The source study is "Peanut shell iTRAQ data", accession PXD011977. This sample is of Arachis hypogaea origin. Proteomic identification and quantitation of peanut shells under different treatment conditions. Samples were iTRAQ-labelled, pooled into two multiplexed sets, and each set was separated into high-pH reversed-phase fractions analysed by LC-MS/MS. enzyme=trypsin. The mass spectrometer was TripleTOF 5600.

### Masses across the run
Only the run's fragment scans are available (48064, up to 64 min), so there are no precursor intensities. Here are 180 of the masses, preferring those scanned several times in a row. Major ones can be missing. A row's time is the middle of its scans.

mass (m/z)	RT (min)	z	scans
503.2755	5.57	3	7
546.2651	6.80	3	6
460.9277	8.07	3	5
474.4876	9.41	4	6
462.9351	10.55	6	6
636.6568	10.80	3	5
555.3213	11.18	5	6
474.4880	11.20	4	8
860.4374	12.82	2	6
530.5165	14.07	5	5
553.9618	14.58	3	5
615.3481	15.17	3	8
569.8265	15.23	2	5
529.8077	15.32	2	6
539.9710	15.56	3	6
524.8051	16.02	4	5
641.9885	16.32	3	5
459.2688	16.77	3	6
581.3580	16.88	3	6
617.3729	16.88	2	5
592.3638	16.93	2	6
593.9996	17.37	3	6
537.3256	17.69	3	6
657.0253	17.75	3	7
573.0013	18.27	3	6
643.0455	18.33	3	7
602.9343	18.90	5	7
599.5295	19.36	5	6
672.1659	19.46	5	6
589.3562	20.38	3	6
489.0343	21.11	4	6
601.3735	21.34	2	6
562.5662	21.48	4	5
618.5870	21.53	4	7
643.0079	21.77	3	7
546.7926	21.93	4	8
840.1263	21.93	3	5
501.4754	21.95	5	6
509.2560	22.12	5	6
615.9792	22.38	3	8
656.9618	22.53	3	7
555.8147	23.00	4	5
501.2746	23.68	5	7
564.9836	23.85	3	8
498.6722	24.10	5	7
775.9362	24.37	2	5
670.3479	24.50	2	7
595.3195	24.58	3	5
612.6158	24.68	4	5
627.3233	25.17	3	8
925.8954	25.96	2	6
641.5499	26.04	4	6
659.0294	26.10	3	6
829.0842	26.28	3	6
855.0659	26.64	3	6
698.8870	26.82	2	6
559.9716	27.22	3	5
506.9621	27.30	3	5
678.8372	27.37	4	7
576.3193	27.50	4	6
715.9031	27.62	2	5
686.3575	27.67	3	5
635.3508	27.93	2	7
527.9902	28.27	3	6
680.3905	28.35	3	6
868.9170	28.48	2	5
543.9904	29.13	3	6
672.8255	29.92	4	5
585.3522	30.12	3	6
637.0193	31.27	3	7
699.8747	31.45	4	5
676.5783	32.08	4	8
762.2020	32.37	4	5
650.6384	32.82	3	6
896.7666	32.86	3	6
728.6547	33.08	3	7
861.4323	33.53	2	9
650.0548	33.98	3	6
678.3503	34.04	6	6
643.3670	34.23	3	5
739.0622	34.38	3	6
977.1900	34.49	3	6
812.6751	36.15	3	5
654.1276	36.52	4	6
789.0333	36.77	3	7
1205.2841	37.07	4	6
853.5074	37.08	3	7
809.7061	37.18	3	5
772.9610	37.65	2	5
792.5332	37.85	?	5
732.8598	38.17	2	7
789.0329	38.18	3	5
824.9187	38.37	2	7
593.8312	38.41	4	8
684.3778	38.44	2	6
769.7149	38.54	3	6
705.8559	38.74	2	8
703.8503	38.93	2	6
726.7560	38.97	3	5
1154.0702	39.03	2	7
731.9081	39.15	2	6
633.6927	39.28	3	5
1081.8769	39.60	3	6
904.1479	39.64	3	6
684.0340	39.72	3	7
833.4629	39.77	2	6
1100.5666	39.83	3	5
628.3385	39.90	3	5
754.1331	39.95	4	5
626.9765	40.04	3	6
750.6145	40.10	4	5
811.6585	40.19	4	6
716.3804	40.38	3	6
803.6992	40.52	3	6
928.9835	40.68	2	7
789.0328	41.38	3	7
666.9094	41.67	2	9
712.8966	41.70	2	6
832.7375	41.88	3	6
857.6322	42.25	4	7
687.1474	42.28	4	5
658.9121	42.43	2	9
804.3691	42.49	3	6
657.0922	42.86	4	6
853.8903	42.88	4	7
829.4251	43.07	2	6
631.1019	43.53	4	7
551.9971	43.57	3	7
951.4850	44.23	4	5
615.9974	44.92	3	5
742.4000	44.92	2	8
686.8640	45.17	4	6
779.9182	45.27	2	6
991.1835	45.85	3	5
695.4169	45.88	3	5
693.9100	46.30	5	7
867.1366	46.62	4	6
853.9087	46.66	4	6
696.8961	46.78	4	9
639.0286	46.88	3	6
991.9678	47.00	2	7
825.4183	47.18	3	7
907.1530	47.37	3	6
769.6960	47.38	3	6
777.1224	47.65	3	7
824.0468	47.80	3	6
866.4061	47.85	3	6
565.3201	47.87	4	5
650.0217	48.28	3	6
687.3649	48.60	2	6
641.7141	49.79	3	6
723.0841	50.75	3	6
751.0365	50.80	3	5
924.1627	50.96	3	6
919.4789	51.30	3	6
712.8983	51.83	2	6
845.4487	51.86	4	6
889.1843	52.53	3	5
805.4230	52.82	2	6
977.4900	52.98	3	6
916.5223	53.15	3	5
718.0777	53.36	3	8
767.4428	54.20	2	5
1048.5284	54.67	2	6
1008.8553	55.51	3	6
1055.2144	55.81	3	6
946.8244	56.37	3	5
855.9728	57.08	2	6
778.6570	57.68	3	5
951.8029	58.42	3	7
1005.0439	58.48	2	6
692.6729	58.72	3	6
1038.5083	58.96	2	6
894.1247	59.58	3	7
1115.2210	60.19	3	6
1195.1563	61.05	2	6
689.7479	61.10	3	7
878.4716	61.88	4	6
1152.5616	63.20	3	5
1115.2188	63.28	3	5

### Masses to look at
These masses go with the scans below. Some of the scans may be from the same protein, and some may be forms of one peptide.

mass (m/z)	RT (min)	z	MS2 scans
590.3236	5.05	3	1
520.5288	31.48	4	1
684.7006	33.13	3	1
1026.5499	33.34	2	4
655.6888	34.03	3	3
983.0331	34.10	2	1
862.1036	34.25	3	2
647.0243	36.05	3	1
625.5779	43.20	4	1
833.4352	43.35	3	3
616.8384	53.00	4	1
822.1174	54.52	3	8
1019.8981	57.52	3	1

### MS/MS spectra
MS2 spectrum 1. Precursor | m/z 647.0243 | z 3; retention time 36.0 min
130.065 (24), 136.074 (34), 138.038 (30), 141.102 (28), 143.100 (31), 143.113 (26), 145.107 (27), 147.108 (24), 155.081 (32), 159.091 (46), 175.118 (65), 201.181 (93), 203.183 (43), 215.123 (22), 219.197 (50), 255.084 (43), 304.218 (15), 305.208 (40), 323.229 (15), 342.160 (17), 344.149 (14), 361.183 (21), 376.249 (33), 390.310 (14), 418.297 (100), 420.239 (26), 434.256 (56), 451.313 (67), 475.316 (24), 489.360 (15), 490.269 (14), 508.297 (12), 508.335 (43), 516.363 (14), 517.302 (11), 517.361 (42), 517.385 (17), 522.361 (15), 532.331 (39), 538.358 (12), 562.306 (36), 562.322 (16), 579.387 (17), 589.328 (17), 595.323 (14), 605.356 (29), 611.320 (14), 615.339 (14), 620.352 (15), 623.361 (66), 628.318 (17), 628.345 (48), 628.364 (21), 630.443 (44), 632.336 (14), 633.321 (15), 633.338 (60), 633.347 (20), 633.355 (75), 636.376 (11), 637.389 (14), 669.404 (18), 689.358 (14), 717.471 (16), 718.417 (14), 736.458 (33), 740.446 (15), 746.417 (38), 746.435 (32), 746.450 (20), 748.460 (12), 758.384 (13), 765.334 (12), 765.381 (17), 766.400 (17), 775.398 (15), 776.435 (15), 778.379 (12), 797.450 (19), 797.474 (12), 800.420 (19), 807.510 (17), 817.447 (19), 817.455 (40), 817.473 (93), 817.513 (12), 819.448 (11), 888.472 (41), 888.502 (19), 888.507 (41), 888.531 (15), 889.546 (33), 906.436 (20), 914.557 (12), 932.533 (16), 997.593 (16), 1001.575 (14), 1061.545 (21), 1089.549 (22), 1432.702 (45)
Peptide candidates:
* [iTRAQ8plex]-IVLSGGTTMFPGIADR: almost certain
From: Actin (Ahy_A05g023586, A0A445D3V7)
Assignments:
- y1, 175.118
- whole tag, 305.208
- y3-NH3, 344.149
- y3, 361.183
- a1, 390.310
- b1, 418.297
- a2, 489.360
- b2, 517.361
- y6-NH3, 611.320
- y6, 628.345
- b3, 630.443
- b4, 717.471
- y7-NH3, 758.384
- y7, 775.398
- y8, 906.436
- b7-H2O, 914.557

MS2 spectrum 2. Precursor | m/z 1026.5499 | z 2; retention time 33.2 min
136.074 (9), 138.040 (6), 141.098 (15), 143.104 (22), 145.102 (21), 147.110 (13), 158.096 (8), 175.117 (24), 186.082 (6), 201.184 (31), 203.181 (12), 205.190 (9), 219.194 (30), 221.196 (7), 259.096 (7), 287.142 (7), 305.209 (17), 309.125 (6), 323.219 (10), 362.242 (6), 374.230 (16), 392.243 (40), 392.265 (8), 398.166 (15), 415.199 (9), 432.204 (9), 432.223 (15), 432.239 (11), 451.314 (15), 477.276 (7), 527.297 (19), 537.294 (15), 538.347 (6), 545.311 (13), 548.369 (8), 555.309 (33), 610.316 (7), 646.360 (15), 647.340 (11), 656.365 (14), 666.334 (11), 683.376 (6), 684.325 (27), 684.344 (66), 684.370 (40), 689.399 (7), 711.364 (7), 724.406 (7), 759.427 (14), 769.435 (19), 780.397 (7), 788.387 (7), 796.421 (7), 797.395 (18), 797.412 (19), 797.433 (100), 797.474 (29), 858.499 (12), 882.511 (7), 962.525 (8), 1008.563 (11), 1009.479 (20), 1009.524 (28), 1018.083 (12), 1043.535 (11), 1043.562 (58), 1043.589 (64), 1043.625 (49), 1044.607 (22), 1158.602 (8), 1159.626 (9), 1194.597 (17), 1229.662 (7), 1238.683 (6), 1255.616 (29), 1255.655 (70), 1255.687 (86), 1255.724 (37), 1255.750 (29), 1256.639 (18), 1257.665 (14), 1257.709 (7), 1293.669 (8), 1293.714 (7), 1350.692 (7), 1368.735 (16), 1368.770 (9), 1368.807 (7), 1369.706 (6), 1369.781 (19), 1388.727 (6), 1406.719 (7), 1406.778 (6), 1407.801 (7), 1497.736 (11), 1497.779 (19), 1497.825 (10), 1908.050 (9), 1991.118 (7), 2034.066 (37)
Peptide candidates:
* [iTRAQ8plex]-SYELPDGQVITIGAER: almost certain
From: Actin (Ahy_A05g023586, A0A445D3V7)
Assignments:
- imm. Y, 136.074
- y1, 175.117
- whole tag, 305.209
- b1, 392.243
- internal PDGQ, 398.166
- y4-NH3, 415.199
- y4, 432.223
- y5-H2O, 527.297
- b2-H2O, 537.294
- y5, 545.311
- b2, 555.309
- internal PDGQVI, 610.316
- y6, 646.360
- a3, 656.365
- b3-H2O, 666.334
- b3, 684.344
- y7, 759.427
- a4, 769.435
- b4, 797.433
- y8, 858.499
- b6, 1009.524
- y10, 1043.589
- y11, 1158.602
- b8, 1194.597
- y12, 1255.655
- b9, 1293.669
- y13, 1368.735
- b10-H2O, 1388.727
- b10, 1406.719
- y14, 1497.779

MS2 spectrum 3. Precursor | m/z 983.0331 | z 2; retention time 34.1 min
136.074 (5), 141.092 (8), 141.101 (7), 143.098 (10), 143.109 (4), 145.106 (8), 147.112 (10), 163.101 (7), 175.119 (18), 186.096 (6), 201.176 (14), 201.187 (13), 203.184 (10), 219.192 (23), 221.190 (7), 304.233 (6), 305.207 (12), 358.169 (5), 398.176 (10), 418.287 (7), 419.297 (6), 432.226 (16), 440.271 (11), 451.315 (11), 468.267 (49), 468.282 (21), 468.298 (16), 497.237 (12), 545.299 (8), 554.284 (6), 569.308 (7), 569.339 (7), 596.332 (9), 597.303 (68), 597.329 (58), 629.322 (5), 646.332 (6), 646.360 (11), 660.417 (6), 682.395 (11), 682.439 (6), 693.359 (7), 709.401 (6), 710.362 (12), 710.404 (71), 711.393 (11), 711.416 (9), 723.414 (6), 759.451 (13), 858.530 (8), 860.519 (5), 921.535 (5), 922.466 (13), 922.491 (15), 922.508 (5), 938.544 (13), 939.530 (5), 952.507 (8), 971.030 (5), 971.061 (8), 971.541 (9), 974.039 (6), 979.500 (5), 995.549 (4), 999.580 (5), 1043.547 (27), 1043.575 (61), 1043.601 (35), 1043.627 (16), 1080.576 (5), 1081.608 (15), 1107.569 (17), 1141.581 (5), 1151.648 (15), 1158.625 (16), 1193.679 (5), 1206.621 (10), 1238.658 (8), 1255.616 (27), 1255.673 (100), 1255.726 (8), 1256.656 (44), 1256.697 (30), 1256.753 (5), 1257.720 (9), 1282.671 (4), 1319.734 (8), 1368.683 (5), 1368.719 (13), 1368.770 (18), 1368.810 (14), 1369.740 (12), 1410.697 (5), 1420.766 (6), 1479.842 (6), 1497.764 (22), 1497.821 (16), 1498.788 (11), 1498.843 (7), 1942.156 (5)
Compared with scan 2, the neutral mass is about 87.03 Da lighter. Recurring here: scan 2's y1, y4, y5, y6, y10, y11, y12 and y14. Moved by the same mass: scan 2's b2 to 468.282 (b1 here), b4 to 710.404 (b3 here), b6 to 922.491 (b5 here), b8 to 1107.569 (b7 here), b9 to 1206.621 (b8 here).
Peptide candidates:
* [iTRAQ8plex]-YELPDGQVITIGAER: almost certain
From: Actin (Ahy_A05g023586, A0A445D3V7)
Assignments:
- imm. Y, 136.074
- y1, 175.119
- y3-NH3, 358.169
- y4, 432.226
- b1, 468.282
- internal PDGQV, 497.237
- y5, 545.299
- a2, 569.339
- b2, 597.329
- y6-NH3, 629.322
- y6, 646.360
- a3, 682.395
- b3, 710.404
- y7, 759.451
- b5, 922.491
- p-H2O 2+, 974.039
- b6, 979.500
- y10, 1043.575
- b7, 1107.569
- y11-NH3, 1141.581
- y11, 1158.625
- b8, 1206.621
- y12-NH3, 1238.658
- y12, 1255.673
- b9, 1319.734
- y13, 1368.770
- b10, 1420.766
- y14, 1497.764

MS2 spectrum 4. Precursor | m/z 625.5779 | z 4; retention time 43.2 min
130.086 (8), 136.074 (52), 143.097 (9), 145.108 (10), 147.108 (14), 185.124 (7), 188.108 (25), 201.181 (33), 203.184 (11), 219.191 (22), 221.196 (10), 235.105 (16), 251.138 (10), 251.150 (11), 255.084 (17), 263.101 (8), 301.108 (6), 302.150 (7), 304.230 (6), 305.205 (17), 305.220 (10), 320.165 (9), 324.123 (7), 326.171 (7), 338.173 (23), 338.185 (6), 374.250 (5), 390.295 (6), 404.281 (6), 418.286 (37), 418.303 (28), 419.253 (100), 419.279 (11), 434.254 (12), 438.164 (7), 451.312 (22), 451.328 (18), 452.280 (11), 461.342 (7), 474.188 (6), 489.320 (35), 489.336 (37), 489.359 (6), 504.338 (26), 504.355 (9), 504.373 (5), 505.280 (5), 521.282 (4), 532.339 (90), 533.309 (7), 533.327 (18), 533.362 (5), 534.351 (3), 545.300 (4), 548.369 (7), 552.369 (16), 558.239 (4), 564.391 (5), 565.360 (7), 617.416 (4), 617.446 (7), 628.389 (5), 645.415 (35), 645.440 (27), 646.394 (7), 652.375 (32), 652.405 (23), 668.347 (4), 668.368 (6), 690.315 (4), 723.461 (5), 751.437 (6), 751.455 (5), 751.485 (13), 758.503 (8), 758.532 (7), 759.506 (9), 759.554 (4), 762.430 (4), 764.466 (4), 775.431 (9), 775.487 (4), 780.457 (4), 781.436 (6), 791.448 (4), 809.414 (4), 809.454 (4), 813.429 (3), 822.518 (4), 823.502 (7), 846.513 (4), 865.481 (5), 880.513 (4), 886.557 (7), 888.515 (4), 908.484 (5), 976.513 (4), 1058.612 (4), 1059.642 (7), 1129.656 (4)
Peptide candidates:
* [iTRAQ8plex]-LAYVALDFDQEM[Oxidation]ETTK[iTRAQ8plex] as its M+1 isotope: less likely
From: a variant or close relative of Actin (Ahy_A05g023586, A0A445D3V7), if the peptide is right
Assignments:
- imm. Y, 136.074
- a1, 390.295
- b1, 418.303
- y1, 451.312
- a2, 461.342
- b2, 489.336
- y2-H2O, 534.351
- y2, 552.369
- b3, 652.405
- b4, 751.455
- b5, 822.518

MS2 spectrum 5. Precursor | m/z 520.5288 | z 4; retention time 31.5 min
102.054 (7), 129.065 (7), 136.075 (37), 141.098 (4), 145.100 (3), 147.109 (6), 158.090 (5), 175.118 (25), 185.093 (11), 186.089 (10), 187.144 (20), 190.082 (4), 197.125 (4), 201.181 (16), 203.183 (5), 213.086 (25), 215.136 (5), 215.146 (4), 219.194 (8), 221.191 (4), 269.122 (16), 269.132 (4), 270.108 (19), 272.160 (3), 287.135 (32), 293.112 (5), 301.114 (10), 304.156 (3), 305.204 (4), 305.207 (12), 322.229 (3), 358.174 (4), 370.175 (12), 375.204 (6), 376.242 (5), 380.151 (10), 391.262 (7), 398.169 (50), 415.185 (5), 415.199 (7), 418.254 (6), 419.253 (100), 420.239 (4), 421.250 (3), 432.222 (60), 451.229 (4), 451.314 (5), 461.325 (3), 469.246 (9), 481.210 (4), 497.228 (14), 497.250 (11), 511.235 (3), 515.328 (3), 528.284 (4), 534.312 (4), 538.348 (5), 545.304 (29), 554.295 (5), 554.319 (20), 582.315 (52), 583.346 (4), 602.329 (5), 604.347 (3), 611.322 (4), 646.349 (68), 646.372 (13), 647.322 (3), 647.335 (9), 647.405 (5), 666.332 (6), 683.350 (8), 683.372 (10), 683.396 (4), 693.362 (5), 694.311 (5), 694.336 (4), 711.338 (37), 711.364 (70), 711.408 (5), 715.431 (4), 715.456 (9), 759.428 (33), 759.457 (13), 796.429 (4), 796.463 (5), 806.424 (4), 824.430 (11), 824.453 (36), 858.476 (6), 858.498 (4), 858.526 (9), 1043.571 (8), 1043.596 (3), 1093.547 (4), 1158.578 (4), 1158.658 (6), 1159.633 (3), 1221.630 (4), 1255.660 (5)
Compared with scan 3, the neutral mass is about 114.03 Da heavier. Shared peaks include scan 3's y1, y4, y5, y6, y10 and y12. Shifted by that mass: scan 3's b1 to 582.315 (b2 here), b2 to 711.364 (b3 here), b3 to 824.453 (b4 here), b6 to 1093.547 (b7 here).
Peptide candidates:
* [iTRAQ8plex]-NYELPDGQVITIGAER: almost certain
From: a variant or close relative of Actin (Ahy_A05g023586, A0A445D3V7)
Assignments:
- imm. E, 102.054
- internal GA, 129.065
- imm. Y, 136.075
- y1-NH3, 158.090
- y1, 175.118
- internal PD-CO, 185.093
- internal PD, 213.086
- internal PDG, 270.108
- internal TIG, 272.160
- y2-NH3, 287.135
- internal YE, 293.112
- internal DGQ, 301.114
- y2, 304.156
- y3-NH3, 358.174
- y3, 375.204
- a1, 391.262
- internal PDGQ, 398.169
- y4-NH3, 415.199
- b1, 419.253
- y8-NH3 2+, 421.250
- y4, 432.222
- y5-NH3, 528.284
- y5, 545.304
- a2, 554.319
- b2, 582.315
- y6, 646.349
- a3, 683.372
- b3-H2O, 693.362
- b3-NH3, 694.336
- b3, 711.364
- y7, 759.428
- b4-H2O, 806.424
- b4, 824.453
- y8, 858.498
- y10, 1043.596
- b7, 1093.547
- y12, 1255.660

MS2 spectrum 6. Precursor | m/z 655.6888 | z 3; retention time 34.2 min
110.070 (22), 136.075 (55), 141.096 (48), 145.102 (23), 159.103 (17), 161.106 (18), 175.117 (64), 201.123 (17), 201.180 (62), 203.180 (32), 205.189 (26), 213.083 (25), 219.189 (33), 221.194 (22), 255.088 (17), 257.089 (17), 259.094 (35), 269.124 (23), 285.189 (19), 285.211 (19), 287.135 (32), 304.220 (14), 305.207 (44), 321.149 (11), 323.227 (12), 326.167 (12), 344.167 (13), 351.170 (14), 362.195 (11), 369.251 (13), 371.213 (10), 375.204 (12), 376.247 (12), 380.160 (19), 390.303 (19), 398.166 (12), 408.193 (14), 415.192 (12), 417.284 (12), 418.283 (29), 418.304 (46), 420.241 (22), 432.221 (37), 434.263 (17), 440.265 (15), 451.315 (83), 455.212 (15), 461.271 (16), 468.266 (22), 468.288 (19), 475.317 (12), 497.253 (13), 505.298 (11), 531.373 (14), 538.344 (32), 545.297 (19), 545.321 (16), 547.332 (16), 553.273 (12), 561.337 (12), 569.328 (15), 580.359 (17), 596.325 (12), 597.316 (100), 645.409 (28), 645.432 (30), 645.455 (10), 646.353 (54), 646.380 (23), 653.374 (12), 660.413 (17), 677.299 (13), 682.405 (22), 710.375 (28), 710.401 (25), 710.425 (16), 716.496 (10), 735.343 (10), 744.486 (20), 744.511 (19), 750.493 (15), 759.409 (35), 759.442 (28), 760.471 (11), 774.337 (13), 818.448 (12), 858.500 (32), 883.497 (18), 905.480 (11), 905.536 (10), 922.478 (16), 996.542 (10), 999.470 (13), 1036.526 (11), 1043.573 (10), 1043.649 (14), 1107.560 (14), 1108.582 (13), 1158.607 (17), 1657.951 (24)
The same neutral mass as scan 3, at another charge and at about the same time. Shared peaks include that scan's b7, y1, y4, y5, y6, y7, y10 and y11.
Peptide candidates:
* [iTRAQ8plex]-YELPDGQVITIGAER: almost certain
From: Actin (Ahy_A05g023586, A0A445D3V7)
Assignments:
- imm. Y, 136.075
- y1, 175.117
- y2-NH3, 287.135
- internal LPD, 326.167
- y7-H2O 2+, 371.213
- y3, 375.204
- internal PDGQ, 398.166
- y4-NH3, 415.192
- y4, 432.221
- internal ELPD, 455.212
- y5, 545.297
- a2, 569.328
- b2, 597.316
- y6, 646.353
- a3, 682.405
- b3, 710.401
- y7, 759.442
- y8, 858.500
- b5, 922.478
- y10, 1043.573
- b7, 1107.560
- y11, 1158.607

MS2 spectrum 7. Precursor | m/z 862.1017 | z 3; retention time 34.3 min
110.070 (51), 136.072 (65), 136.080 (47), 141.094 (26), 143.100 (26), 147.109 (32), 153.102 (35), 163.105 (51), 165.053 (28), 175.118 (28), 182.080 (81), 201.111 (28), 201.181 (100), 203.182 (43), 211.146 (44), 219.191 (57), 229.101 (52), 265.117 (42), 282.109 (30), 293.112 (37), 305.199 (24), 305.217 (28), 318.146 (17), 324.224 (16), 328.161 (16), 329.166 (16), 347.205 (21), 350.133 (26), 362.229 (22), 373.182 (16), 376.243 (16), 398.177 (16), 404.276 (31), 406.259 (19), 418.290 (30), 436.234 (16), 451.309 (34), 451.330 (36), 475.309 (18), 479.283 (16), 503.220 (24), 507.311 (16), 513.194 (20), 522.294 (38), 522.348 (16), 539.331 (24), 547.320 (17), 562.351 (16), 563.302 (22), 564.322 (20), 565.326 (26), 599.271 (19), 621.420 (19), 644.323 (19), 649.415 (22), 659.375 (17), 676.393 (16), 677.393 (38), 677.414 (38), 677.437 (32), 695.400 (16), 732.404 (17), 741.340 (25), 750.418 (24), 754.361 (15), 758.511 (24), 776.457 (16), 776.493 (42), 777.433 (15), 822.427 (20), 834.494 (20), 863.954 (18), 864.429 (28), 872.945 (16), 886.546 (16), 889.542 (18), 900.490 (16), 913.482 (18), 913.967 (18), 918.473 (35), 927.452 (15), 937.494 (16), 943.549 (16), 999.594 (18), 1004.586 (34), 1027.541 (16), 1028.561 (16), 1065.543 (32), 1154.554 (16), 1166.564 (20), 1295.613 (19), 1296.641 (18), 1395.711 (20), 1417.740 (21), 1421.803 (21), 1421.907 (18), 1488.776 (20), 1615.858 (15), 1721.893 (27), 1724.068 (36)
Peptide candidates:
* [iTRAQ8plex]-TTGIVLDSGDGVSHTVPIYEGY: almost certain
From: Actin (Ahy_A05g023586, A0A445D3V7)
Assignments:
- imm. H, 110.070
- y1, 182.080
- y3-H2O, 350.133
- b1, 406.259
- b2, 507.311
- y4-H2O, 513.194
- b3, 564.322
- a4, 649.415
- b4, 677.414
- y6, 741.340
- b5, 776.493
- b14 2+, 822.427
- b15-H2O 2+, 863.954
- b15 2+, 872.945
- b16-H2O 2+, 913.482
- b7, 1004.586
- b18 2+, 1027.541
- b13-H2O, 1488.776

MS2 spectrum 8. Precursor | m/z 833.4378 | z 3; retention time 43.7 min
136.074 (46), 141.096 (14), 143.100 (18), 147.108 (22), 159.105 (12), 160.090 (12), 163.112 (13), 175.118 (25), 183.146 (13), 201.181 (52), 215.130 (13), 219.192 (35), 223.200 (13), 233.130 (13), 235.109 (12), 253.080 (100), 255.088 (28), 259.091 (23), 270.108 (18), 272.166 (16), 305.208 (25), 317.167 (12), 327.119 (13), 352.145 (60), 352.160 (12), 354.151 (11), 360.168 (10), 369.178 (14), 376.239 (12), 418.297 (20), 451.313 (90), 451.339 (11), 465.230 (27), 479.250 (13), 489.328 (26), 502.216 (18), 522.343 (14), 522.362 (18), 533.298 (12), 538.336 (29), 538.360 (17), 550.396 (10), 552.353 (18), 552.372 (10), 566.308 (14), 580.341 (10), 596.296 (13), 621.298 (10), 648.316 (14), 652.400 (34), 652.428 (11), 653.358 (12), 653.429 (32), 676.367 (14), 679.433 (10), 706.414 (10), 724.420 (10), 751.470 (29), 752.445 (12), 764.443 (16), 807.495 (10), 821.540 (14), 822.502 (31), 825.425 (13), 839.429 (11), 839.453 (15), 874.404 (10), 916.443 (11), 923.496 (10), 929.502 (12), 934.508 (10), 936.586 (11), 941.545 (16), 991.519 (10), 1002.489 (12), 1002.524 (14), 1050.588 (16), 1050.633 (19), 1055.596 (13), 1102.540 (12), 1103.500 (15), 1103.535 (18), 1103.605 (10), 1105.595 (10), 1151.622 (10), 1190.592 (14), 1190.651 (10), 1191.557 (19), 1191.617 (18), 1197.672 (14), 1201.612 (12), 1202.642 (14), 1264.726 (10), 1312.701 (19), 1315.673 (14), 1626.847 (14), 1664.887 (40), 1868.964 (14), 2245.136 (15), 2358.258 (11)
Peptide candidates:
* [iTRAQ8plex]-LAYVALDFDQEM[Oxidation]ETTK[iTRAQ8plex]: almost certain
From: a variant or close relative of Actin (Ahy_A05g023586, A0A445D3V7)
Assignments:
- imm. Y, 136.074
- b1, 418.297
- y1, 451.313
- b2, 489.328
- y2, 552.372
- b3, 652.400
- b4, 751.470
- y4-H2O, 764.443
- b5, 822.502
- y12 2+, 874.404
- y5, 929.502
- b7, 1050.633
- b8, 1197.672
- b9, 1312.701

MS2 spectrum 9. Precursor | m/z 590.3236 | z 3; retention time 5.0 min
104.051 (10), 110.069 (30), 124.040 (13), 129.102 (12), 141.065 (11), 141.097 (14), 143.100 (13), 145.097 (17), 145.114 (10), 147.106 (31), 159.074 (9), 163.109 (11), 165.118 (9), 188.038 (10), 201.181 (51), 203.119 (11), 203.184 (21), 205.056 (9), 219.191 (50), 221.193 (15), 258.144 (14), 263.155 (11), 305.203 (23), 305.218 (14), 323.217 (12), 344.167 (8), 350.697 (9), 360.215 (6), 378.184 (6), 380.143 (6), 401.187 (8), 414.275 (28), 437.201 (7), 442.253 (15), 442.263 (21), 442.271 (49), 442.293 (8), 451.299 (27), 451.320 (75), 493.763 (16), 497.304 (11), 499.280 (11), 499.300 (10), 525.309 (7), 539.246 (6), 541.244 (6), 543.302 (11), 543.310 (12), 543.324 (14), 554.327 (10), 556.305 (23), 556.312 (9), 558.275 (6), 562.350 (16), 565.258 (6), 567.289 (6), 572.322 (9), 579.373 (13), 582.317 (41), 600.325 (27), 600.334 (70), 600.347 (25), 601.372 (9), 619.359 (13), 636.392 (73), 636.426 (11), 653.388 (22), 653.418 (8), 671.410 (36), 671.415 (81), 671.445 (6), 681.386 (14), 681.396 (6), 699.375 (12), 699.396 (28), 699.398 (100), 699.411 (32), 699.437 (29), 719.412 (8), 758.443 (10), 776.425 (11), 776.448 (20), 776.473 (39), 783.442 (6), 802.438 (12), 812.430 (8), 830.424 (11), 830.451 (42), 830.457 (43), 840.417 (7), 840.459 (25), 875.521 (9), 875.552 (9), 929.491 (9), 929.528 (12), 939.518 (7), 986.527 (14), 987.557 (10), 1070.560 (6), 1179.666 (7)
Peptide candidates:
* [iTRAQ8plex]-HTGVMVGM[Oxidation]GQK[iTRAQ8plex]: almost certain
From: Actin (Ahy_A05g023586, A0A445D3V7)
Assignments:
- imm. M, 104.051
- imm. H, 110.069
- internal TGV, 258.144
- b2-H2O 2+, 263.155
- a1, 414.275
- b1, 442.271
- y1, 451.320
- b2-H2O, 525.309
- b2, 543.324
- b8-H2O 2+, 558.275
- y2-NH3, 562.350
- b8 2+, 567.289
- y2, 579.373
- b3, 600.334
- y3-NH3, 619.359
- y3, 636.392
- a4, 671.415
- b4-H2O, 681.396
- b4, 699.411
- y4, 783.442
- b5-H2O, 812.430
- b5, 830.451
- y5, 840.459
- y6-CH4SO, 875.521
- b6, 929.528
- y6, 939.518
- b7, 986.527
- y7, 1070.560

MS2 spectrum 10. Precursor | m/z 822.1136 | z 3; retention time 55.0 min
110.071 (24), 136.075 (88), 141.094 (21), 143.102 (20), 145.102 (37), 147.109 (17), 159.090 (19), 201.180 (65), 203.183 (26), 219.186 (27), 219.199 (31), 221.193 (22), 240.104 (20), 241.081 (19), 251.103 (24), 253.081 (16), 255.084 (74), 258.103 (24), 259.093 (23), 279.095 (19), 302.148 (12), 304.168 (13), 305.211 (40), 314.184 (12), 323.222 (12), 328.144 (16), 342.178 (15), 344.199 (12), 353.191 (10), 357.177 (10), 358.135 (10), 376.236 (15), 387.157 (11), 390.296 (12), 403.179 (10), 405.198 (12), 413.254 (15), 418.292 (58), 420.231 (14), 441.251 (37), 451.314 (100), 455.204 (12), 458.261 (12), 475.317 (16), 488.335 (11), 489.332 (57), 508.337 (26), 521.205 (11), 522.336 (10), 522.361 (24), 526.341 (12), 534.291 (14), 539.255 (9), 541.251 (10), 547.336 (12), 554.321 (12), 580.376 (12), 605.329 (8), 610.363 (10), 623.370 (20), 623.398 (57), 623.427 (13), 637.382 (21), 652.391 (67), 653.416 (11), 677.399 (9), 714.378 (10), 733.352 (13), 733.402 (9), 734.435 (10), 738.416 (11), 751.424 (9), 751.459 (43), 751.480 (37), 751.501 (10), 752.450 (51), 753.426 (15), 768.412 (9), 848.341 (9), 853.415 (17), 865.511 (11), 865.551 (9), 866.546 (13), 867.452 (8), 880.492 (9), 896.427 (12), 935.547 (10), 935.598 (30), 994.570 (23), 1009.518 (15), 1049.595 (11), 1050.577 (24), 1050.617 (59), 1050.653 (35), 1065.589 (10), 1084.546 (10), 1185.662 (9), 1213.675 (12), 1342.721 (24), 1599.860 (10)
Peptide candidates:
* [iTRAQ8plex]-LAYVALDYEQELETAK[iTRAQ8plex]: almost certain
From: a variant or close relative of Actin (Ahy_A05g023586, A0A445D3V7)
Assignments:
- imm. Y, 136.075
- whole tag, 305.211
- a1, 390.296
- b1, 418.292
- y1, 451.314
- b2, 489.332
- y2, 522.361
- y3, 623.398
- b3, 652.391
- y4-H2O, 734.435
- b4, 751.459
- y4, 752.450
- b6, 935.598
- y6, 994.570
- b7, 1050.617
- b8, 1213.675
- b9, 1342.721

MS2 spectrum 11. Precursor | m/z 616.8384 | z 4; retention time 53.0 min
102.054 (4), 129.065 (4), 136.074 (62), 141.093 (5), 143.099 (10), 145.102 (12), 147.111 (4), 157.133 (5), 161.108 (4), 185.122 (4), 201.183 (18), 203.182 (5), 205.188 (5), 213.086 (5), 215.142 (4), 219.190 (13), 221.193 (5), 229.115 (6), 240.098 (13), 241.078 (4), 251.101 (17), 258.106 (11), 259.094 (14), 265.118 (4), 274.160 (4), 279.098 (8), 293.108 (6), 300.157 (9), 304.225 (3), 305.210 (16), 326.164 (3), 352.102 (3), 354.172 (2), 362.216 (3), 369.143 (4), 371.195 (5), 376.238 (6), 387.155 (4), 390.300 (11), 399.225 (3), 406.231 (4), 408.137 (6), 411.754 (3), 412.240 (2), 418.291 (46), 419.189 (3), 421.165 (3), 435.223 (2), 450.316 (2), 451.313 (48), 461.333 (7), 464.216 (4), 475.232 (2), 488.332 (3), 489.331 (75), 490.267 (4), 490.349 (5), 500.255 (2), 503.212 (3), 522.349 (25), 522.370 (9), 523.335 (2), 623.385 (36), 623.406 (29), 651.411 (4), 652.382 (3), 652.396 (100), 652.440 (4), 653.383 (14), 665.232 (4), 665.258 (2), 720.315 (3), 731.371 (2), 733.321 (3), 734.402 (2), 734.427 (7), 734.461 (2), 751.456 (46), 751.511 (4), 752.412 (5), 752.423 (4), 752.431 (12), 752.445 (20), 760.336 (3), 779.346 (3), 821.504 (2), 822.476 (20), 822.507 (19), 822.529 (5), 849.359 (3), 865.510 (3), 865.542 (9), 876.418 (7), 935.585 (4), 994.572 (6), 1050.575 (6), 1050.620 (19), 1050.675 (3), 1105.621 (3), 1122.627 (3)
Same neutral mass as scan 10, at another charge, but 2 min earlier. Shared peaks include scan 10's b4, b6, b7, y1, y2, y3, y4 and y6.
Peptide candidates:
* [iTRAQ8plex]-LAYVALDYEQELETAK[iTRAQ8plex]: almost certain
From: a variant or close relative of Actin (Ahy_A05g023586, A0A445D3V7)
Assignments:
- imm. E, 102.054
- imm. Y, 136.074
- internal EQ-H2O, 240.098
- internal DY-CO, 251.101
- internal EQ, 258.106
- internal DY, 279.098
- internal ALD, 300.157
- whole tag, 305.210
- internal QEL, 371.195
- a1, 390.300
- internal VALD, 399.225
- internal DYE, 408.137
- b1, 418.291
- y1, 451.313
- a2, 461.333
- b2, 489.331
- y2, 522.349
- y3, 623.406
- b3, 652.396
- y4-H2O, 734.427
- b4, 751.456
- y4, 752.445
- b5, 822.507
- y5, 865.542
- b6, 935.585
- y6, 994.572
- b7, 1050.620
- y7-NH3, 1105.621
- y7, 1122.627

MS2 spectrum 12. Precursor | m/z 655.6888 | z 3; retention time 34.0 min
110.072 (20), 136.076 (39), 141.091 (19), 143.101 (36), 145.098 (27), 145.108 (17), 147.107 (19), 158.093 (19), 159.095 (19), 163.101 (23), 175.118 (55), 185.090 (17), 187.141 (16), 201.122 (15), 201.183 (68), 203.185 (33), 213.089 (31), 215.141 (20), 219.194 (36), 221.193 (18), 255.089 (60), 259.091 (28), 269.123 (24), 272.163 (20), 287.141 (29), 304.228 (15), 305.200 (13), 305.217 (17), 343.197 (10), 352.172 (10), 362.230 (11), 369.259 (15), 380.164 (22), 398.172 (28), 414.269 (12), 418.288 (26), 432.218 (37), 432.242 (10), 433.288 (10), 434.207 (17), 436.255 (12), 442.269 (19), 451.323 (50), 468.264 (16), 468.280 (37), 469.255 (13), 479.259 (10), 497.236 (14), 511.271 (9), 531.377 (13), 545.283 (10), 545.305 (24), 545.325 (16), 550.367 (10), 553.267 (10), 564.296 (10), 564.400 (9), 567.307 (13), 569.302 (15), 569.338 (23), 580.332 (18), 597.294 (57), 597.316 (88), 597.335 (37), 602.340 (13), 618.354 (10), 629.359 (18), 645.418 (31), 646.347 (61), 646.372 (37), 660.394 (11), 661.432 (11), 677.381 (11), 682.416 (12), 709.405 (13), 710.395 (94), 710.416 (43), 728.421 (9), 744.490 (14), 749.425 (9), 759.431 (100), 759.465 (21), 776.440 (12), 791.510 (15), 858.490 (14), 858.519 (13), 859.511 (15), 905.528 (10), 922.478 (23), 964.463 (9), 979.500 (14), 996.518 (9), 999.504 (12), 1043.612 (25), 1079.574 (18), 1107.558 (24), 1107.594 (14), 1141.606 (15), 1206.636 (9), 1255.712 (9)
The same precursor as scan 6 and at about the same time. The peaks in common include scan 6's b3, b5, b7, y1, y4, y5, y6 and y7.
Peptide candidates:
* [iTRAQ8plex]-YELPDGQVITIGAER: almost certain
From: Actin (Ahy_A05g023586, A0A445D3V7)
Assignments:
- imm. Y, 136.076
- y1-NH3, 158.093
- y1, 175.118
- internal TIGA, 343.197
- y4, 432.218
- b1, 468.280
- internal PDGQV, 497.236
- y5, 545.305
- b2, 597.316
- y6, 646.347
- a3, 682.416
- b3, 710.395
- y7, 759.431
- b5, 922.478
- b6, 979.500
- b7, 1107.558
- b8, 1206.636

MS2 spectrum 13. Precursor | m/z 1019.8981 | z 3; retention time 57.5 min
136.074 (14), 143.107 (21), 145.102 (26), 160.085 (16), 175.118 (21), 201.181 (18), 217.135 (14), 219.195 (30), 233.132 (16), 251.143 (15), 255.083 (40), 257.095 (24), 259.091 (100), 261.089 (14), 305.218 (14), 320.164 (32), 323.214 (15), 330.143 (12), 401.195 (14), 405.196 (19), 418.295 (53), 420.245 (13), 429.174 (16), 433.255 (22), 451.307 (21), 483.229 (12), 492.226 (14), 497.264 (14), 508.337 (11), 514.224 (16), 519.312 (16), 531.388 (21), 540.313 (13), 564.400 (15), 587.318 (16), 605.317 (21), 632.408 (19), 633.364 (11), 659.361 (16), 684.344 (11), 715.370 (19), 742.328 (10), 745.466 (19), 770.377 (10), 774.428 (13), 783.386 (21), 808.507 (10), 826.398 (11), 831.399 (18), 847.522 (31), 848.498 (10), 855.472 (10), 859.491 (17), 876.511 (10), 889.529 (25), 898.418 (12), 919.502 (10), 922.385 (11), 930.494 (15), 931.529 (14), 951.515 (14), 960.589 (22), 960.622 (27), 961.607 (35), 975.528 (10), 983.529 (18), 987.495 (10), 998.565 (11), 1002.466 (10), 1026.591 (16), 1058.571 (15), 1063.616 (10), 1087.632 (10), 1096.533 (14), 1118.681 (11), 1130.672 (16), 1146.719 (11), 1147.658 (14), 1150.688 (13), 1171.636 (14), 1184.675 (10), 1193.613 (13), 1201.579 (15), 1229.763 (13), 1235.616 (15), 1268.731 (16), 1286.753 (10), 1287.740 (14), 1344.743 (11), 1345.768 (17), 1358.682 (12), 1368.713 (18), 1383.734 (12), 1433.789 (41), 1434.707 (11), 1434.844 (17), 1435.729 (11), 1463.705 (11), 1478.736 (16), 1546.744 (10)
Peptide candidates:
* [iTRAQ8plex]-DVILSGLQVDPFSNPLQASLQNLER: highly likely
From: LON peptidase N-terminal domain and RING finger protein (Ahy_A08g041299, A0A445C298)
Assignments:
- y1, 175.118
- b1, 420.245
- b2, 519.312
- b4, 745.466
- b6, 889.529
- y8, 930.494
- y9, 1058.571
- b8, 1130.672
- y10, 1171.636
- b9, 1229.763
- b10, 1344.743

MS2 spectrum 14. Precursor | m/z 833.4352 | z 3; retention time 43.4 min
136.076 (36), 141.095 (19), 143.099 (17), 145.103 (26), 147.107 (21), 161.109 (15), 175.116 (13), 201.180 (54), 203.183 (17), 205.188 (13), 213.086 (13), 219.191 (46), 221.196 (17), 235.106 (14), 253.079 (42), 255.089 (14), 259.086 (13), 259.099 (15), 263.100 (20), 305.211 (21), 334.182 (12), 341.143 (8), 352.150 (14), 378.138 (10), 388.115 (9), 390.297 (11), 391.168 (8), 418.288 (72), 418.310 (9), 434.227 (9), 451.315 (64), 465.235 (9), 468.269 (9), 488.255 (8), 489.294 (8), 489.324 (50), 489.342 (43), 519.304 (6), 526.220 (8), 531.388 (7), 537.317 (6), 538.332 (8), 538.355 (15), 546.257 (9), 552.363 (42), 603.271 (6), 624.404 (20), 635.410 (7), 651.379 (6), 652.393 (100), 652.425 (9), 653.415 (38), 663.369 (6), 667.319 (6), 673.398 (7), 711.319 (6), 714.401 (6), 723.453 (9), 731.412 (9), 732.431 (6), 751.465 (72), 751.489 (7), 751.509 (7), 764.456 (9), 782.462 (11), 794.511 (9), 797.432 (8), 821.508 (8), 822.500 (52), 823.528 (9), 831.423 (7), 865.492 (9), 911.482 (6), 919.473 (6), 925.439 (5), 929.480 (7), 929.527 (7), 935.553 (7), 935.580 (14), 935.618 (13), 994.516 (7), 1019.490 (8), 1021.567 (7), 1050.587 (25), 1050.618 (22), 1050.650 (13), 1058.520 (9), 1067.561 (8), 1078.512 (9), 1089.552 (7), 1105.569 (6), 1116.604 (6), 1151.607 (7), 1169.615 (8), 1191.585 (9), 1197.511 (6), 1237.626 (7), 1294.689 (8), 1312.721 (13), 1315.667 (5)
The same precursor as scan 8 and at about the same time. Recurring here: that scan's b3, b4, b5, b7, b9, y1 and y2.
Peptide candidates:
* [iTRAQ8plex]-LAYVALDFDQEM[Oxidation]ETTK[iTRAQ8plex]: almost certain
From: a variant or close relative of Actin (Ahy_A05g023586, A0A445D3V7)
Assignments:
- imm. Y, 136.076
- whole tag, 305.211
- a1, 390.297
- y1, 451.315
- b2, 489.342
- y2, 552.363
- a3, 624.404
- y3-H2O, 635.410
- b3, 652.393
- y3, 653.415
- b4, 751.465
- y4-H2O, 764.456
- y4, 782.462
- b5, 822.500
- y5-CH4SO, 865.492
- y5-H2O, 911.482
- y5, 929.480
- b6, 935.580
- b7, 1050.618
- y6, 1058.520
- b9-H2O, 1294.689
- b9, 1312.721

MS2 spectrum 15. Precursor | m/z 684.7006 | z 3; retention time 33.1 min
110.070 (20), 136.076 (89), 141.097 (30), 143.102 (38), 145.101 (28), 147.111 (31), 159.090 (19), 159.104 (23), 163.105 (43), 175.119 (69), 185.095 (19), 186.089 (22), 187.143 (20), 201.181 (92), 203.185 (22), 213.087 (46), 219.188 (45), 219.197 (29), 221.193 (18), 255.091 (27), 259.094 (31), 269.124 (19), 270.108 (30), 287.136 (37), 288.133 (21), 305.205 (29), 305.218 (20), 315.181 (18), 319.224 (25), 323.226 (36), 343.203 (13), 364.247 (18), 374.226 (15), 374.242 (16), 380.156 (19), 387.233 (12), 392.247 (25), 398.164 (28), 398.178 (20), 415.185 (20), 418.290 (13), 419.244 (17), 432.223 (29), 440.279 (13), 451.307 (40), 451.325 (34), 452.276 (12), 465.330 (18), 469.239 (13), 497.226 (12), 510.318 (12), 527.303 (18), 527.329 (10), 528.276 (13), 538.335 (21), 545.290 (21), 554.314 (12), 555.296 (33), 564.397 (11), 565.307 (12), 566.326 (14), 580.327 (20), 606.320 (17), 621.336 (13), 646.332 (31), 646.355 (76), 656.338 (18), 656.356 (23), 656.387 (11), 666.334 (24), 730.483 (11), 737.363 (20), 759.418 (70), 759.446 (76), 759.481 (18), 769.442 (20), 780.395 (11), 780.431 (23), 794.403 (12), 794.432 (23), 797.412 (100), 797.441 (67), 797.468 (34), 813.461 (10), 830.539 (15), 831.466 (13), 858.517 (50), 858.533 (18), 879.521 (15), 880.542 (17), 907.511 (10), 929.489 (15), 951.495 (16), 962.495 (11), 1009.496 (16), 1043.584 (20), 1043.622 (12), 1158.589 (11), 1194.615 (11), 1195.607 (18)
Same neutral mass as scan 2, at another charge and at about the same time. The peaks in common include scan 2's b4, b8, y1, y4, y6, y8, y10 and y11.
Peptide candidates:
* [iTRAQ8plex]-SYELPDGQVITIGAER: almost certain
From: Actin (Ahy_A05g023586, A0A445D3V7)
Assignments:
- imm. Y, 136.076
- y1, 175.119
- internal PDG, 270.108
- y2-NH3, 287.136
- a1, 364.247
- b1, 392.247
- y4, 432.223
- a2, 527.303
- y5-NH3, 528.276
- y6, 646.355
- a3, 656.356
- b3-H2O, 666.334
- y7, 759.446
- a4, 769.442
- b4, 797.441
- y8, 858.517
- b6, 1009.496
- y10, 1043.584
- y11, 1158.589
- b8, 1194.615

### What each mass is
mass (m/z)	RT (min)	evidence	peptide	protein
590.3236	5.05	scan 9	[iTRAQ8plex]-HTGVMVGM[Oxidation]GQK[iTRAQ8plex]	Actin (A0A445D3V7)
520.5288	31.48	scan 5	[iTRAQ8plex]-NYELPDGQVITIGAER	a variant or close relative of Actin (A0A445D3V7)
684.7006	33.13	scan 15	[iTRAQ8plex]-SYELPDGQVITIGAER	Actin (A0A445D3V7)
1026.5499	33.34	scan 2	[iTRAQ8plex]-SYELPDGQVITIGAER	Actin (A0A445D3V7)
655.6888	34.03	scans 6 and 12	[iTRAQ8plex]-YELPDGQVITIGAER	Actin (A0A445D3V7)
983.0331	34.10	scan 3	[iTRAQ8plex]-YELPDGQVITIGAER	Actin (A0A445D3V7)
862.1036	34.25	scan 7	[iTRAQ8plex]-TTGIVLDSGDGVSHTVPIYEGY	Actin (A0A445D3V7)
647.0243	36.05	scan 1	[iTRAQ8plex]-IVLSGGTTMFPGIADR	Actin (A0A445D3V7)
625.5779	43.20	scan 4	[iTRAQ8plex]-LAYVALDFDQEM[Oxidation]ETTK[iTRAQ8plex] as its M+1 isotope (only a guess)	a variant or close relative of Actin (A0A445D3V7), if the peptide is right
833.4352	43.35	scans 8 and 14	[iTRAQ8plex]-LAYVALDFDQEM[Oxidation]ETTK[iTRAQ8plex]	a variant or close relative of Actin (A0A445D3V7)
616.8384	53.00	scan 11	[iTRAQ8plex]-LAYVALDYEQELETAK[iTRAQ8plex]	a variant or close relative of Actin (A0A445D3V7)
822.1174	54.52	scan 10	[iTRAQ8plex]-LAYVALDYEQELETAK[iTRAQ8plex]	a variant or close relative of Actin (A0A445D3V7)
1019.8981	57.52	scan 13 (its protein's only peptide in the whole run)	[iTRAQ8plex]-DVILSGLQVDPFSNPLQASLQNLER	LON peptidase N-terminal domain and RING finger protein (A0A445C298) (rests on one peptide)

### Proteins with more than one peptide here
- Scans 1, 2, 3, 5, 6, 7, 8, 9, 10, 11, 12, 14 and 15: 8 peptides of Actin (Ahy_A05g023586, A0A445D3V7) or of its close relatives. Scan 4 may belong here too.